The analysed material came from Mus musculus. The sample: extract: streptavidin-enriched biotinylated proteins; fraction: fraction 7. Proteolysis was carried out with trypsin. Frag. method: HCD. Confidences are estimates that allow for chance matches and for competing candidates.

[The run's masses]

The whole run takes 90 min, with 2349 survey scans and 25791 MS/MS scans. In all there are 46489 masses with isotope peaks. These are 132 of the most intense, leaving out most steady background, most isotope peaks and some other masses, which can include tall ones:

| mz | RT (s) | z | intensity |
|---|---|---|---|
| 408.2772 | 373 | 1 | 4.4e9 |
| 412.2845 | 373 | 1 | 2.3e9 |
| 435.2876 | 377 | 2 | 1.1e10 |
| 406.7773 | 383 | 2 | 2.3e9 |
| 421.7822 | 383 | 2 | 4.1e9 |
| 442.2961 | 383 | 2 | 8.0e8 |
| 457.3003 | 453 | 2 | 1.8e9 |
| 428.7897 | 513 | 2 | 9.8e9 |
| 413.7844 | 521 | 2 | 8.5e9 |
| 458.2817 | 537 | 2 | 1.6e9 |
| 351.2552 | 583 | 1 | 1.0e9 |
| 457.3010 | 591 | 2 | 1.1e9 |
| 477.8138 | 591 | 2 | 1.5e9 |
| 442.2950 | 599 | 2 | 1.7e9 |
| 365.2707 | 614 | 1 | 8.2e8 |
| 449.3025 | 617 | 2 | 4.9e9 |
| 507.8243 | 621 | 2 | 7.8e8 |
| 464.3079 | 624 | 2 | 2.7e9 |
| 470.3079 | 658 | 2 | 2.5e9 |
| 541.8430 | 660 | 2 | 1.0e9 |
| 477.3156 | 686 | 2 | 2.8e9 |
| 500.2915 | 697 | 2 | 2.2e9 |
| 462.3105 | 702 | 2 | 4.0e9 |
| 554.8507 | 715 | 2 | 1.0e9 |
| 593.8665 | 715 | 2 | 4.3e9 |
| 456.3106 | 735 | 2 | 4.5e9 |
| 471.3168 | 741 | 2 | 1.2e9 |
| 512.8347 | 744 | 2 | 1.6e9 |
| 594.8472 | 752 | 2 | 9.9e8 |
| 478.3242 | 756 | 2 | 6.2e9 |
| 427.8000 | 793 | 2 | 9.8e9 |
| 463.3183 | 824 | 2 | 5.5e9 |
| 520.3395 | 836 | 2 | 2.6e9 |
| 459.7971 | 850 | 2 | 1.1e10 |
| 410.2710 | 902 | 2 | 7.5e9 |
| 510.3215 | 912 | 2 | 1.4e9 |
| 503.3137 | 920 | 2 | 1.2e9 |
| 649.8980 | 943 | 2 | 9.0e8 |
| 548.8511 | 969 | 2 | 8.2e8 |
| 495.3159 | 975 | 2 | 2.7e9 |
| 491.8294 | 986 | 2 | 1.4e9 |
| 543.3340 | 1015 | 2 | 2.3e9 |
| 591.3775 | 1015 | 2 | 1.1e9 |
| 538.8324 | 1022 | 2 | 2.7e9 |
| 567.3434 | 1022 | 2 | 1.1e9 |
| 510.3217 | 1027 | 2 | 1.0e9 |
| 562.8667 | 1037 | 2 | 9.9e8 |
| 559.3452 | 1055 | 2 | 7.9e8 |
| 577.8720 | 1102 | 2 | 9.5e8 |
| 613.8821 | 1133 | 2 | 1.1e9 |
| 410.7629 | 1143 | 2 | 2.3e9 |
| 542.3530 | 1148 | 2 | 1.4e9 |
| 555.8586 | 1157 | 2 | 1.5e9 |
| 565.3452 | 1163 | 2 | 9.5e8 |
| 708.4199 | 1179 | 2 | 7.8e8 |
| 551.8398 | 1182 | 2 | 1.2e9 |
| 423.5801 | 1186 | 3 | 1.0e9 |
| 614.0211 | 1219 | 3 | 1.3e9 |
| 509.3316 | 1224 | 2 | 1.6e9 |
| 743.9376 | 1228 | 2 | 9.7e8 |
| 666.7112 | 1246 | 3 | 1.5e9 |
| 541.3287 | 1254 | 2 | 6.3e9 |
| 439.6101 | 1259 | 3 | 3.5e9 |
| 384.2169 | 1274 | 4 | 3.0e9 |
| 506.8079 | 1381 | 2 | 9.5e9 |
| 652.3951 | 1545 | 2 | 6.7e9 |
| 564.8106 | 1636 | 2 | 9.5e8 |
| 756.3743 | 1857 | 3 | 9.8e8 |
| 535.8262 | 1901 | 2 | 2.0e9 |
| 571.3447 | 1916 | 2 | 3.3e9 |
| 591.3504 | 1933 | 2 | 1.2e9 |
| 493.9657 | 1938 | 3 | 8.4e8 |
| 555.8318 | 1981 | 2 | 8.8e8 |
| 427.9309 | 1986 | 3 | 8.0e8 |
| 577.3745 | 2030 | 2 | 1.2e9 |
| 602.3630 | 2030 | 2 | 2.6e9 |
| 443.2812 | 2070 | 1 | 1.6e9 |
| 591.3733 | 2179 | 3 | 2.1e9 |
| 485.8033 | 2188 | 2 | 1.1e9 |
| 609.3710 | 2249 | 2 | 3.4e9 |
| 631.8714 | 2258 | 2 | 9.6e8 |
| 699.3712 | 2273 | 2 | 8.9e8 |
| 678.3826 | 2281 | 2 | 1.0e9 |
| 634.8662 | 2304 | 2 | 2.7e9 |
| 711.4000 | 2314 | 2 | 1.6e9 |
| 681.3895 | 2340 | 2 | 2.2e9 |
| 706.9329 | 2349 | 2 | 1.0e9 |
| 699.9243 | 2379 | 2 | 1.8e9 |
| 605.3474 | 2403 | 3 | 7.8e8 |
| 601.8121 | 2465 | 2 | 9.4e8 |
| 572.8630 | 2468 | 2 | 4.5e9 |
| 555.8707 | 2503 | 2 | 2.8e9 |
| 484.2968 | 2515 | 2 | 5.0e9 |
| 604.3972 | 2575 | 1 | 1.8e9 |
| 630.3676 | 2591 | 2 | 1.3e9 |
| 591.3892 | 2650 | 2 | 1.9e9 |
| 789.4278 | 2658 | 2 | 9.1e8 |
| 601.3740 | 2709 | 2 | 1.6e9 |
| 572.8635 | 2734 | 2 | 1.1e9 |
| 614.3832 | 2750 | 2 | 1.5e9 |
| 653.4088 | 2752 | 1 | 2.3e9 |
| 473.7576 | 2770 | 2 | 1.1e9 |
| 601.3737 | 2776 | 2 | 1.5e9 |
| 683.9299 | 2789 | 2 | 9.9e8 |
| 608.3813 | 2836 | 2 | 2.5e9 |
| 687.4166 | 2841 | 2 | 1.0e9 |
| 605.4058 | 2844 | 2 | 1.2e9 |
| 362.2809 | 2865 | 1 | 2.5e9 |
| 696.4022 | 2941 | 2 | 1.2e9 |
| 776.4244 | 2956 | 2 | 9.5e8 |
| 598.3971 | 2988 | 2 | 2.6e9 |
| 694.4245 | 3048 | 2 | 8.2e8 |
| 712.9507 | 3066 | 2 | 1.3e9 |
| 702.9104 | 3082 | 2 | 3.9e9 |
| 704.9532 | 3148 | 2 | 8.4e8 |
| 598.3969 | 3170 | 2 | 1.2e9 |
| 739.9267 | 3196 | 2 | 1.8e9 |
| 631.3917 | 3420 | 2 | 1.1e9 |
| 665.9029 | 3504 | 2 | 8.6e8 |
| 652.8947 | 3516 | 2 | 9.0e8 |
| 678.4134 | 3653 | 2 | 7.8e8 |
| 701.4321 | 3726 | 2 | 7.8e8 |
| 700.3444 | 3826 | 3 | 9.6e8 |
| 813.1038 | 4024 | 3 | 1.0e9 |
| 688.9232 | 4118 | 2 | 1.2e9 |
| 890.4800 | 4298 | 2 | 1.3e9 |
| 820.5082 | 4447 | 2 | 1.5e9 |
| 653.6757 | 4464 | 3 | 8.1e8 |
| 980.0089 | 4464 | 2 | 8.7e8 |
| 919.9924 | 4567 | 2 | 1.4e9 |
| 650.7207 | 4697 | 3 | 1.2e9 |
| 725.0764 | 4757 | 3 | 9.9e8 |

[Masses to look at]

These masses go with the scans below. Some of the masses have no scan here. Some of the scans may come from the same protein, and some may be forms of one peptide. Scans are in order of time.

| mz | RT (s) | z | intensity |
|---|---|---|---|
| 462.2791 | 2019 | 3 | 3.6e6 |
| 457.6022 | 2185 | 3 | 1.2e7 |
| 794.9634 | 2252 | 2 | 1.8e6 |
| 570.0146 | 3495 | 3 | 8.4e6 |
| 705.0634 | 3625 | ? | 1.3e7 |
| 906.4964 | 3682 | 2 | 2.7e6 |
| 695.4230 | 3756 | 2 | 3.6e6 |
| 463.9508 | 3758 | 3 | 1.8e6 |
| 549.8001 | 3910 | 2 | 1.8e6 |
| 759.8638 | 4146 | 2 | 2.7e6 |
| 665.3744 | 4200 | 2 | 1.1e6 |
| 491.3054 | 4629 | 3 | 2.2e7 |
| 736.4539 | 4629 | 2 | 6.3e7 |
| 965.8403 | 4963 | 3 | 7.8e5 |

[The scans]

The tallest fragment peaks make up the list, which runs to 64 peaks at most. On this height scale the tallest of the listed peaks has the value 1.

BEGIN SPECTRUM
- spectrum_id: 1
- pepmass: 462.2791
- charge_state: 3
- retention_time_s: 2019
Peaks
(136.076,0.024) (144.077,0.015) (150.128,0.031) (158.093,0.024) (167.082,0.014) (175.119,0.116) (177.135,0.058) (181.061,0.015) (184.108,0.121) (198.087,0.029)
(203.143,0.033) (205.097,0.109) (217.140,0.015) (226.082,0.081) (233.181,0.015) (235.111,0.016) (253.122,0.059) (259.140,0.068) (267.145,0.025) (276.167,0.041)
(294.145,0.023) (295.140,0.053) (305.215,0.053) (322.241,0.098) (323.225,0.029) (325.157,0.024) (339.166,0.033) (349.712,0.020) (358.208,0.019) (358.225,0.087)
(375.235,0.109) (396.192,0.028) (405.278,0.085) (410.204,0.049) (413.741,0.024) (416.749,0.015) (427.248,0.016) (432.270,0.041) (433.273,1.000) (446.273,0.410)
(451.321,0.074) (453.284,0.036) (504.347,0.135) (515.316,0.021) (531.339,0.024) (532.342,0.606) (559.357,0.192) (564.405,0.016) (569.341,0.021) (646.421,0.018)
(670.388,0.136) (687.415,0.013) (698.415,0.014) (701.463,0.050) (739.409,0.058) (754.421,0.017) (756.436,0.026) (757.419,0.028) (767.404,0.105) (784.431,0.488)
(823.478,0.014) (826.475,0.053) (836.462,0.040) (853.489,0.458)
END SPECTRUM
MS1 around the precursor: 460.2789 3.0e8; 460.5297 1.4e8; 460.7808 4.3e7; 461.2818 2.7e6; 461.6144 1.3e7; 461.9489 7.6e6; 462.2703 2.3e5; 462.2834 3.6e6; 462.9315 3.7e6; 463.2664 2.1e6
Peak annotations:
  175.119 y1
  276.167 y2
  375.235 y3
  446.273 y4
  559.357 y5
  687.415 y6
  756.436 y7
  853.489 y8
  427.248 y8++
  433.273 b1
  532.342 b2
  698.415 b4
  826.475 b5
  158.093 y1-NH3
  259.140 y2-NH3
  358.208 y3-NH3
  670.388 y6-NH3
  739.409 y7-NH3
  836.462 y8-NH3
  515.316 b2-NH3
  405.278 a1
  504.347 a2
  167.082 int. PS(-18.01)
  198.087 int. S(-18.01)Q
  295.140 int. PS(-18.01)Q
  305.215 whole tag
Likeliest peptide: (+304.21)-QVPS(-18.01)QIAVTR [very likely, 90%]
From: Leucine-rich PPR motif-containing protein, mitochondrial (Lrpprc, Q6PB66)

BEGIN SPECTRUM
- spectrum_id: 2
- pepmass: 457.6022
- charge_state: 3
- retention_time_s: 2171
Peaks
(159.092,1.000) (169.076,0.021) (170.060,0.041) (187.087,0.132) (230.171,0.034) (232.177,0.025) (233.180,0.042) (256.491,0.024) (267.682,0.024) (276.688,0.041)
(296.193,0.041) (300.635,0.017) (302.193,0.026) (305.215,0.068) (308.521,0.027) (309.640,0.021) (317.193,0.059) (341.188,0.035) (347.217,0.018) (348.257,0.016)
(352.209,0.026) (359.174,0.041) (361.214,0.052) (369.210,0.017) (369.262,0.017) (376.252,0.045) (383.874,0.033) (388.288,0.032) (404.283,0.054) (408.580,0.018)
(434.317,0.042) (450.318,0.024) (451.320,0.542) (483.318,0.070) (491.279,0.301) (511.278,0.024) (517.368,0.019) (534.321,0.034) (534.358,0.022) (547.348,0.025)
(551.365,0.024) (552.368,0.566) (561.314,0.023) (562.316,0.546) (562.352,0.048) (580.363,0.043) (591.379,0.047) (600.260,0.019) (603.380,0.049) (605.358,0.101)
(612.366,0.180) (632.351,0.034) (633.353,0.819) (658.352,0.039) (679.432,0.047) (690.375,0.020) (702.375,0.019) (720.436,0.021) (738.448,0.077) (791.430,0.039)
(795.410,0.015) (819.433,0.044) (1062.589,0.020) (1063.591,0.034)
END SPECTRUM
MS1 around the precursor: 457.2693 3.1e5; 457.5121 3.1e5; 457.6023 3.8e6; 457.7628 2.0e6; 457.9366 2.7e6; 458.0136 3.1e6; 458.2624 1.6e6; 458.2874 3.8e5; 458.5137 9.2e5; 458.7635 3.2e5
Peak annotations:
  451.320 y1
  552.368 y2
  276.688 y2++
  738.448 y3
  376.252 b1
  491.279 b2
  562.316 b3
  633.353 b4
  819.433 b5
  534.358 y2-H2O
  267.682 y2-H2O++
  720.436 y3-H2O
  361.214 y3-NH3++
  348.257 a1
  534.321 a3
  605.358 a4
  359.174 int. AWT
  159.092 immonium W
  305.215 whole tag
Likeliest peptide: (+304.21)-ADAAWTK(+304.21) [near certain, 99%]
From: Leucine-rich PPR motif-containing protein, mitochondrial (Lrpprc, Q6PB66)

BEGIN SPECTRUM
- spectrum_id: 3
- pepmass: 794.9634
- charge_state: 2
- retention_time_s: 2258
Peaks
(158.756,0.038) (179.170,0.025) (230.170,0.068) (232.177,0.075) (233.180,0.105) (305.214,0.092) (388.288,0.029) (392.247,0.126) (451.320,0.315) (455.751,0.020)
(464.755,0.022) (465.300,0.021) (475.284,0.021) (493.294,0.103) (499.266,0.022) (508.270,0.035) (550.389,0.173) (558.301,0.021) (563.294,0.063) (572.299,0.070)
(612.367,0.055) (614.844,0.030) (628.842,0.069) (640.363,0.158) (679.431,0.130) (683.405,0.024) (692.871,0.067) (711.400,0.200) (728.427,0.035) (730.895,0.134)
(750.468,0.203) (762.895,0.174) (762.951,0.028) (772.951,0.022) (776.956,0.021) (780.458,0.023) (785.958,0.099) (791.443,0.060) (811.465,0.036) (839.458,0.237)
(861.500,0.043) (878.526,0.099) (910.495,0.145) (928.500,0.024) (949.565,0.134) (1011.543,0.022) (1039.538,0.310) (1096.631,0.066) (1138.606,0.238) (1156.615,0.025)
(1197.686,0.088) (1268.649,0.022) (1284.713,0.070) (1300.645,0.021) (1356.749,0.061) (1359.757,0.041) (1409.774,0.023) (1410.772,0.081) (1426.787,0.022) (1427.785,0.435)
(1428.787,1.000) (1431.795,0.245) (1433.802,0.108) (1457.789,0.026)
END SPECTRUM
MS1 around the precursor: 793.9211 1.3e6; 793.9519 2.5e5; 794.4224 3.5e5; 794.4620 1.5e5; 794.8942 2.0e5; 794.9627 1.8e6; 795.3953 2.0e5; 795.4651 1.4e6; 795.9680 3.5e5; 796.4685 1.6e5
Peak annotations:
  451.320 y1
  550.389 y2
  679.431 y3
  750.468 y4
  878.526 y5
  949.565 y6
  475.284 y6++
  1096.631 y7
  1197.686 y8
  392.247 b1
  493.294 b2
  640.363 b3
  711.400 b4
  839.458 b5
  910.495 b6
  1039.538 b7
  1138.606 b8
  861.500 y5-NH3
  465.300 a2
  612.367 a3
  683.405 a4
  811.465 a5
  1011.543 a7
  785.958 p-H2O++
  305.214 whole tag
Likeliest peptide: (+304.21)-STFAQAEVK(+304.21) [near certain, 99%]
From: Leucine-rich PPR motif-containing protein, mitochondrial (Lrpprc, Q6PB66)

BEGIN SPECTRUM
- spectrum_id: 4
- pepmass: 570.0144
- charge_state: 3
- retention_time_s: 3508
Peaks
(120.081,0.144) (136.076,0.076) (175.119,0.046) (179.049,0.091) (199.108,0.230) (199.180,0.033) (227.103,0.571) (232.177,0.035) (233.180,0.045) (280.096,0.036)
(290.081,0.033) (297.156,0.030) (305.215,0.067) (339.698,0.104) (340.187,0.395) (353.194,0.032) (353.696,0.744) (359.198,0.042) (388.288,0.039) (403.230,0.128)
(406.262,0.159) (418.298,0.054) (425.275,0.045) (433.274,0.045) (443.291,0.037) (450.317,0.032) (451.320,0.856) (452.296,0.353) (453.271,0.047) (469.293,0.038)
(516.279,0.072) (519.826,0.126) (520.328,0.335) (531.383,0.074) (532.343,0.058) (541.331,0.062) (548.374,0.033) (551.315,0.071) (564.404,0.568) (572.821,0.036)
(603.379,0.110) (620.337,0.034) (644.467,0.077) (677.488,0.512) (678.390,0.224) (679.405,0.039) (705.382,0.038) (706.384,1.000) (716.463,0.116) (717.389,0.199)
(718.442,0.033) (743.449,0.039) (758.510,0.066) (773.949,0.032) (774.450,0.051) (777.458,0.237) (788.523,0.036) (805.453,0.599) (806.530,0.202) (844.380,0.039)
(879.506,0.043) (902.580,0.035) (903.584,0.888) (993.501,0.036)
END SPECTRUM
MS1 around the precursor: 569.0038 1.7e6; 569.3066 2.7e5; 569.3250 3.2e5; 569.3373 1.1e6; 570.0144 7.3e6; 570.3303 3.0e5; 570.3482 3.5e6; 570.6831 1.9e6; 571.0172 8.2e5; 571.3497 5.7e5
Peak annotations:
  451.320 y1
  564.404 y2
  677.488 y3
  806.530 y4
  903.584 y5
  452.296 y5++
  406.262 b1
  706.384 b3
  353.696 b3++
  805.453 b4
  403.230 b4++
  516.279 b6++
  572.821 b7++
  788.523 y4-H2O
  443.291 y5-H2O++
  551.315 b2-H2O
  541.331 a2
  678.390 a3
  777.458 a4
  199.108 int. PE-CO
  227.103 int. PE
  340.187 int. PEL
  453.271 int. PELI
  136.076 immonium Y
  305.215 whole tag
Likeliest peptide: (+304.21)-TYHVPELIK(+304.21) [near certain, 99%]
From: Leucine-rich PPR motif-containing protein, mitochondrial (Lrpprc, Q6PB66)

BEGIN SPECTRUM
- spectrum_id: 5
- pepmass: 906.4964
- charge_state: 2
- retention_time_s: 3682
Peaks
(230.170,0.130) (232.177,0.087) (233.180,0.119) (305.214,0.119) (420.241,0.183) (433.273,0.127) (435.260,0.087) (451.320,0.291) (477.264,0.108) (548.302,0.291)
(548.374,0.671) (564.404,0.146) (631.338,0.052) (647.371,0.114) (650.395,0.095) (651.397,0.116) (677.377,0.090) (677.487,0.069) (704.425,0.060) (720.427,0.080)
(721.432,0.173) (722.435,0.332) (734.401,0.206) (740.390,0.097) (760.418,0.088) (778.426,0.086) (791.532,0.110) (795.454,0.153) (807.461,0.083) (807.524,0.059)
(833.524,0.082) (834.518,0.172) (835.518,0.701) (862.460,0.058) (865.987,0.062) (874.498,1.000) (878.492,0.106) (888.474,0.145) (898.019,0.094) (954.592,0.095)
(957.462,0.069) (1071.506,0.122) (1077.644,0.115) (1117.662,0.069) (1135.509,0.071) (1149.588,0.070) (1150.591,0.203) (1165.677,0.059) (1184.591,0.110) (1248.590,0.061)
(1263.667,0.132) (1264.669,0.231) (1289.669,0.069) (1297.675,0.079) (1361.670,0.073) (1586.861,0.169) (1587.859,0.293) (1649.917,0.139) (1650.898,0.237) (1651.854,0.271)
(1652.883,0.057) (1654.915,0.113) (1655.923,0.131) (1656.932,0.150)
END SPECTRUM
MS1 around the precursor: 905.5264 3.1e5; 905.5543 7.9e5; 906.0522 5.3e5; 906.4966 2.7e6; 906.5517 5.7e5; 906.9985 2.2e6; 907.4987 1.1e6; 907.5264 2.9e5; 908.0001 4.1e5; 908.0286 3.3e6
Peak annotations:
  451.320 y1
  564.404 y2
  677.487 y3
  791.532 y4
  954.592 y5
  1117.662 y6
  420.241 b1
  548.302 b2
  1135.509 b6
  1248.590 b7
  1361.670 b8
  631.338 b3-CH4SO
  957.462 b5-CH4SO
  1071.506 b6-CH4SO
  1184.591 b7-CH4SO
  1297.675 b8-CH4SO
  874.498 p-CH4SO++
  305.214 whole tag
Likeliest peptide: (+304.21)-DQM(+15.99)YYNLLK(+304.21) [near certain, 99%]
From: Leucine-rich PPR motif-containing protein, mitochondrial (Lrpprc, Q6PB66)

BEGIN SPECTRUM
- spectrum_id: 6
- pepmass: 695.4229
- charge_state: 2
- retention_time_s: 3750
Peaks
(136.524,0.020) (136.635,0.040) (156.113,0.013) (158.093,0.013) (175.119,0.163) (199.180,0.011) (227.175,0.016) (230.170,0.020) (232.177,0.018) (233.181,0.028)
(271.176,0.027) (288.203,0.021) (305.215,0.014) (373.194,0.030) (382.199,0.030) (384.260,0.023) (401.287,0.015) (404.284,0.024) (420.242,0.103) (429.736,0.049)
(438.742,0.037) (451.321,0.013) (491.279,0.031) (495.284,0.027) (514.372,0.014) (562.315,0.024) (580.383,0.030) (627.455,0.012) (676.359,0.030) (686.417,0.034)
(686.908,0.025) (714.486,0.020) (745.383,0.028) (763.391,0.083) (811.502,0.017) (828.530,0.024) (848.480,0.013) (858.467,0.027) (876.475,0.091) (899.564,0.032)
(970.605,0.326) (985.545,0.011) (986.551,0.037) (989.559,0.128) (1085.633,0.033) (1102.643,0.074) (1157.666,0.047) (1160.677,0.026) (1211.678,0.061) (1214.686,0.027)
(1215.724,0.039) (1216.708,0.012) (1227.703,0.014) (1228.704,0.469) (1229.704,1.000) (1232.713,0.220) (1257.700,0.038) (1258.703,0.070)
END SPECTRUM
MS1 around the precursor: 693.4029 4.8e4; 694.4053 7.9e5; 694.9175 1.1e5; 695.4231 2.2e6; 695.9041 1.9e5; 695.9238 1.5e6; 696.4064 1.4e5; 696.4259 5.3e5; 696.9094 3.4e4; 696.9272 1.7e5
Peak annotations:
  175.119 y1
  288.203 y2
  401.287 y3
  514.372 y4
  627.455 y5
  714.486 y6
  828.530 y7
  899.564 y8
  970.605 y9
  420.242 b1
  491.279 b2
  562.315 b3
  676.359 b4
  763.391 b5
  876.475 b6
  989.559 b7
  1102.643 b8
  1215.724 b9
  158.093 y1-NH3
  271.176 y2-NH3
  384.260 y3-NH3
  811.502 y7-NH3
  745.383 b5-H2O
  858.467 b6-H2O
  848.480 a6
  686.417 p-H2O++
  686.908 p-NH3++
  305.215 whole tag
Likeliest peptide: (+304.21)-DAANSLLIIR [near certain, 99%]
From: Leucine-rich PPR motif-containing protein, mitochondrial (Lrpprc, Q6PB66)

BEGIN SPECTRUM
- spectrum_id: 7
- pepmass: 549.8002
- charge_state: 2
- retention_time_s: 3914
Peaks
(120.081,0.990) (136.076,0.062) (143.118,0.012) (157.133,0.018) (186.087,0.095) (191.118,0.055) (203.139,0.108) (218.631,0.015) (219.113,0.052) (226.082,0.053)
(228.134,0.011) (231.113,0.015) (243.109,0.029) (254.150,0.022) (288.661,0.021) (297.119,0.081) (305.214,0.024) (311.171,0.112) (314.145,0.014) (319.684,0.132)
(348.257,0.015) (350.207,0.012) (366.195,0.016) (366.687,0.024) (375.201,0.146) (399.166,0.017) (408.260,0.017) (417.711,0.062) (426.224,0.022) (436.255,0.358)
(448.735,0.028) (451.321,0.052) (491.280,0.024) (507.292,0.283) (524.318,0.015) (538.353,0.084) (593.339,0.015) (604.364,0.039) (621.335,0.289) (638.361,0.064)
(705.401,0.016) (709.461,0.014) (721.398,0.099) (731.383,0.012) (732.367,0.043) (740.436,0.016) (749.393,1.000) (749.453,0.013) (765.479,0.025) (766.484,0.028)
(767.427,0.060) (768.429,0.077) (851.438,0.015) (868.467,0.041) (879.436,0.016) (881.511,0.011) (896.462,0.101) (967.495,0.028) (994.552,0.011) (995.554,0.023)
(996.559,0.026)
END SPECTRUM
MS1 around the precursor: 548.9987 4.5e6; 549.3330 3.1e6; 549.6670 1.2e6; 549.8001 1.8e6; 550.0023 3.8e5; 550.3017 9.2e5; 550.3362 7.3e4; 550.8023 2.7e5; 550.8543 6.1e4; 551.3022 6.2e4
Peak annotations:
  203.139 y2
  350.207 y3
  436.255 b1
  507.292 b2
  621.335 b3
  749.393 b4
  896.462 b5
  967.495 b6
  731.383 b4-H2O
  732.367 b4-NH3
  879.436 b5-NH3
  408.260 a1
  593.339 a3
  721.398 a4
  868.467 a5
  186.087 int. AN
  191.118 int. FA-CO
  219.113 int. FA
  243.109 int. NQ
  314.145 int. ANQ
  120.081 immonium F
  305.214 whole tag
Likeliest peptide: (+304.21)-MANQFAL [near certain, 99%]
From: Leucine-rich PPR motif-containing protein, mitochondrial (Lrpprc, Q6PB66)

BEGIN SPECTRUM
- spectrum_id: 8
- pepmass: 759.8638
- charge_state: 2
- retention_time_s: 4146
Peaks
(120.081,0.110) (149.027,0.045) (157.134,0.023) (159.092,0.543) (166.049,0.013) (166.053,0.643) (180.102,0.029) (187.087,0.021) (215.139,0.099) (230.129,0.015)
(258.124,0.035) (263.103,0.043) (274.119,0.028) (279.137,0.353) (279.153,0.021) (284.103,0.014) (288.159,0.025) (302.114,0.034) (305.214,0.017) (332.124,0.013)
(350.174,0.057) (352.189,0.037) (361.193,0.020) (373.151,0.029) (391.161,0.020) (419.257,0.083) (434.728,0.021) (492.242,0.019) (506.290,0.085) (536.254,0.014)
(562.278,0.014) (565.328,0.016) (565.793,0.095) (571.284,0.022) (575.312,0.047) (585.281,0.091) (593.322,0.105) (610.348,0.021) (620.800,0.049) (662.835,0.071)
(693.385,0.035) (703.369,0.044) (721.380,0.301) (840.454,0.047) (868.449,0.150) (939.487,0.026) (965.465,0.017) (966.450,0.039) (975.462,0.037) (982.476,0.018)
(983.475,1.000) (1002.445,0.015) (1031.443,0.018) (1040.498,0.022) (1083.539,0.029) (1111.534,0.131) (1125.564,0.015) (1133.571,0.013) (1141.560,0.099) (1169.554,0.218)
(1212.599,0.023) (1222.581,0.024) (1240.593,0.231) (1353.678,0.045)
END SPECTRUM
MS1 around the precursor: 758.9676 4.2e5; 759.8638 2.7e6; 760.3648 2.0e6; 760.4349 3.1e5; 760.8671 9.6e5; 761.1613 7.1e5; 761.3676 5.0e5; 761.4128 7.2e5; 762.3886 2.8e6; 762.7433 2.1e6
Peak annotations:
  166.053 y1
  279.137 y2
  350.174 y3
  536.254 y4
  419.257 b1
  506.290 b2
  593.322 b3
  721.380 b4
  868.449 b5
  983.475 b6
  1169.554 b7
  1240.593 b8
  1353.678 b9
  215.139 y2-CH4SO
  575.312 b3-H2O
  703.369 b4-H2O
  965.465 b6-H2O
  966.450 b6-NH3
  1222.581 b8-H2O
  565.328 a3
  693.385 a4
  840.454 a5
  1141.560 a7
  1212.599 a8
  230.129 int. WA-CO
  258.124 int. WA
  263.103 int. FD
  274.119 int. DW-CO
  302.114 int. DW
  373.151 int. DWA
  391.161 int. QFD
  120.081 immonium F
  159.092 immonium W
  305.214 whole tag
Likeliest peptide: (+304.21)-NSSQFDWALM(+15.99) [near certain, 99%]
From: Leucine-rich PPR motif-containing protein, mitochondrial (Lrpprc, Q6PB66)

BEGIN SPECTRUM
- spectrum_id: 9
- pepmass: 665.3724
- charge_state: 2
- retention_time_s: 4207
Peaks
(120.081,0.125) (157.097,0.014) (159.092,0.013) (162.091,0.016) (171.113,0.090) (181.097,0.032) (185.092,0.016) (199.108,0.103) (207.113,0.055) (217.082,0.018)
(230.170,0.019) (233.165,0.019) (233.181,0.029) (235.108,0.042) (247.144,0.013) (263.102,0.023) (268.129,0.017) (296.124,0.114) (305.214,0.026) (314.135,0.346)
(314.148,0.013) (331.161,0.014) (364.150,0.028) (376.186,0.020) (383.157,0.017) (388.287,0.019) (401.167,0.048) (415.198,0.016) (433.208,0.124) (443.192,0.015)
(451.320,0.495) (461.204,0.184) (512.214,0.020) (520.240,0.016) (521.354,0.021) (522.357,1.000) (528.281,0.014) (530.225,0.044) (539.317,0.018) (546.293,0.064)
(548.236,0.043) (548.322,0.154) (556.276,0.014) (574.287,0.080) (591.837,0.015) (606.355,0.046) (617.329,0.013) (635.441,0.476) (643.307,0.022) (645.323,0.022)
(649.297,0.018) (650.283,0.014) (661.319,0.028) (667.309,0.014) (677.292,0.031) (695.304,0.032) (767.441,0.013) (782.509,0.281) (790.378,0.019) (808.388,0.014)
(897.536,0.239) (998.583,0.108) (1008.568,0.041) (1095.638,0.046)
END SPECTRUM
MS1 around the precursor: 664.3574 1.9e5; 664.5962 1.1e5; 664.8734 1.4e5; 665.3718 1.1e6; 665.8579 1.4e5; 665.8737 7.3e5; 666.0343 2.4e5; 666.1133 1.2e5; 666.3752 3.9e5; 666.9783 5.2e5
Peak annotations:
  451.320 y1
  522.357 y2
  635.441 y3
  782.509 y4
  897.536 y5
  998.583 y6
  1095.638 y7
  548.322 y7++
  591.837 y8++
  235.108 b2
  433.208 b4
  548.236 b5
  695.304 b6
  808.388 b7
  539.317 y7-H2O++
  314.148 b3-H2O
  415.198 b4-H2O
  530.225 b5-H2O
  677.292 b6-H2O
  790.378 b7-H2O
  207.113 a2
  520.240 a5
  667.309 a6
  157.097 int. SP-CO
  171.113 int. PT-CO
  181.097 int. PT-H2O
  185.092 int. SP
  199.108 int. PT
  217.082 int. TD
  263.102 int. DF
  296.124 int. PTD-H2O
  314.135 int. PTD
  364.150 int. TDF
  376.186 int. DFL
  401.167 int. SPTD
  461.204 int. PTDF
  574.287 int. PTDFL
  645.323 int. PTDFLA
  120.081 immonium F
  305.214 whole tag
Likeliest peptide: FSPTDFLAK(+304.21) [near certain, 99%]
From: Leucine-rich PPR motif-containing protein, mitochondrial (Lrpprc, Q6PB66)

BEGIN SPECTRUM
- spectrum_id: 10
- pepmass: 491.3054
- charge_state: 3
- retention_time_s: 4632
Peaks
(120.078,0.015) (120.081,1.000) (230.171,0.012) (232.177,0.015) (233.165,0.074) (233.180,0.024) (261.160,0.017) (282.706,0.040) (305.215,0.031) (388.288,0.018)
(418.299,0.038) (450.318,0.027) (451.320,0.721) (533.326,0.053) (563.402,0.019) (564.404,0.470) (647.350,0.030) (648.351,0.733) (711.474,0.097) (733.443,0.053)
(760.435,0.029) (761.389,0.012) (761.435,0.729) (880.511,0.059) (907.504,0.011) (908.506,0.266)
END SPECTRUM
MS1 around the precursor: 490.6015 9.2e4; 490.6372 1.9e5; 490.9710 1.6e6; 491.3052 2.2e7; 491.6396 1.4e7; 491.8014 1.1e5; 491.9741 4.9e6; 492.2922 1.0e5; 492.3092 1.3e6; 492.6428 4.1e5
Peak annotations:
  451.320 y1
  564.404 y2
  282.706 y2++
  711.474 y3
  418.299 b1
  533.326 b2
  648.351 b3
  761.435 b4
  908.506 b5
  733.443 a4
  880.511 a5
  233.165 int. LF-CO
  261.160 int. LF
  120.081 immonium F
  305.215 whole tag
Likeliest peptide: (+304.21)-LDDLFLK(+304.21) [near certain, 99%]
From: Leucine-rich PPR motif-containing protein, mitochondrial (Lrpprc, Q6PB66)

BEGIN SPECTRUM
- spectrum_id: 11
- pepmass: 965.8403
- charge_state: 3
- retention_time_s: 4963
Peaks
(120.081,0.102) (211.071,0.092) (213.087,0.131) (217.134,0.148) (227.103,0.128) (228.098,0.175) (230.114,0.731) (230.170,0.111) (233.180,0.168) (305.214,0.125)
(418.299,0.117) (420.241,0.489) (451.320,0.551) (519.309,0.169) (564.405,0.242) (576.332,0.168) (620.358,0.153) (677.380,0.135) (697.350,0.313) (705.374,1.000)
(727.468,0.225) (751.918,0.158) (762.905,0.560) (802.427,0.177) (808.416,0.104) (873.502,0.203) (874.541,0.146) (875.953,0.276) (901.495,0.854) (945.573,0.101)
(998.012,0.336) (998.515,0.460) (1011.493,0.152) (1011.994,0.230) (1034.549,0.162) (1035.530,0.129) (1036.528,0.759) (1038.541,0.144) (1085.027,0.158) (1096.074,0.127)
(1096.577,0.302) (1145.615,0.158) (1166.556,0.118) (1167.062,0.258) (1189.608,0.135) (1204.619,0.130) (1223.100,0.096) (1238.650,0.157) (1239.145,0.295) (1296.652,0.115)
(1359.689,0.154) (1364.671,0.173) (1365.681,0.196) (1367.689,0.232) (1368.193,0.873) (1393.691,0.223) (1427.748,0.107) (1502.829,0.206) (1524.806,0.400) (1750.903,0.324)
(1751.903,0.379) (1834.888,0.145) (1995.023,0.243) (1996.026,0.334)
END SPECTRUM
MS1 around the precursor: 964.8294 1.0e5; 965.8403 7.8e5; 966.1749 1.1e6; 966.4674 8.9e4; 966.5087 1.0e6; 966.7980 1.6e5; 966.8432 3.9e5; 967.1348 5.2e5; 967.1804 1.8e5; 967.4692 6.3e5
Peak annotations:
  451.320 y1
  564.405 y2
  727.468 y3
  874.541 y4
  945.573 y5
  1502.829 y10
  751.918 y10++
  1750.903 y12
  875.953 y12++
  1995.023 y14
  998.012 y14++
  1096.074 y16++
  1238.650 y19++
  420.241 b1
  519.309 b2
  576.332 b3
  705.374 b4
  802.427 b5
  901.495 b6
  1145.615 b8
  1393.691 b10
  1038.541 y15-H2O++
  677.380 a4
  873.502 a6
  120.081 immonium F
  305.214 whole tag
  998.515 y14++ 13C
  1096.577 y16++ 13C
  1239.145 y19++ 13C
  1751.903 y12 13C
  1996.026 y14 13C
Likeliest peptide: (+304.21)-DVGEPVPFPEPPESFAFYIK(+304.21) with a sodium ion in place of a proton (+21.982 Da) (unlocalised) [very likely, 90%]
From: Leucine-rich PPR motif-containing protein, mitochondrial (Lrpprc, Q6PB66)

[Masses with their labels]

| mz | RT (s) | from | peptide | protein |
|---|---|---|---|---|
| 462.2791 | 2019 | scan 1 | (+304.21)-QVPS(-18.01)QIAVTR | Lrpprc |
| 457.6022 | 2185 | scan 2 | (+304.21)-ADAAWTK(+304.21) | Lrpprc |
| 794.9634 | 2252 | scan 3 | (+304.21)-STFAQAEVK(+304.21) | Lrpprc |
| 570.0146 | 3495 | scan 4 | (+304.21)-TYHVPELIK(+304.21) | Lrpprc |
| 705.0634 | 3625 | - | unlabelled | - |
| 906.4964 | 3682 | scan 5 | (+304.21)-DQM(+15.99)YYNLLK(+304.21) | Lrpprc |
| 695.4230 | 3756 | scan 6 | (+304.21)-DAANSLLIIR | Lrpprc |
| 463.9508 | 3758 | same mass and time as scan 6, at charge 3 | (+304.21)-DAANSLLIIR | Lrpprc |
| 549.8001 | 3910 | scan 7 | (+304.21)-MANQFAL | Lrpprc |
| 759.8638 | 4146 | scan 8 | (+304.21)-NSSQFDWALM(+15.99) | Lrpprc |
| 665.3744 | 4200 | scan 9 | FSPTDFLAK(+304.21) | Lrpprc |
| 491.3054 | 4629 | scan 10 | (+304.21)-LDDLFLK(+304.21) | Lrpprc |
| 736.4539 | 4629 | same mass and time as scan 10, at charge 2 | (+304.21)-LDDLFLK(+304.21) | Lrpprc |
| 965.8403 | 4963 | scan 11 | (+304.21)-DVGEPVPFPEPPESFAFYIK(+304.21) with a sodium ion in place of a proton (+21.982 Da); the site is not settled | Lrpprc |

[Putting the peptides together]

- Scans 1, 2, 3, 4, 5, 6, 7, 8, 9, 10 and 11: 11 peptides of Leucine-rich PPR motif-containing protein, mitochondrial (Lrpprc, Q6PB66). These scans cover residues 78-87, 178-186, 504-512, 631-639, 954-962, 973-979, 1103-1112, 1134-1143, 1242-1248, 1349-1355 and 1363-1382 of its 1392 residues.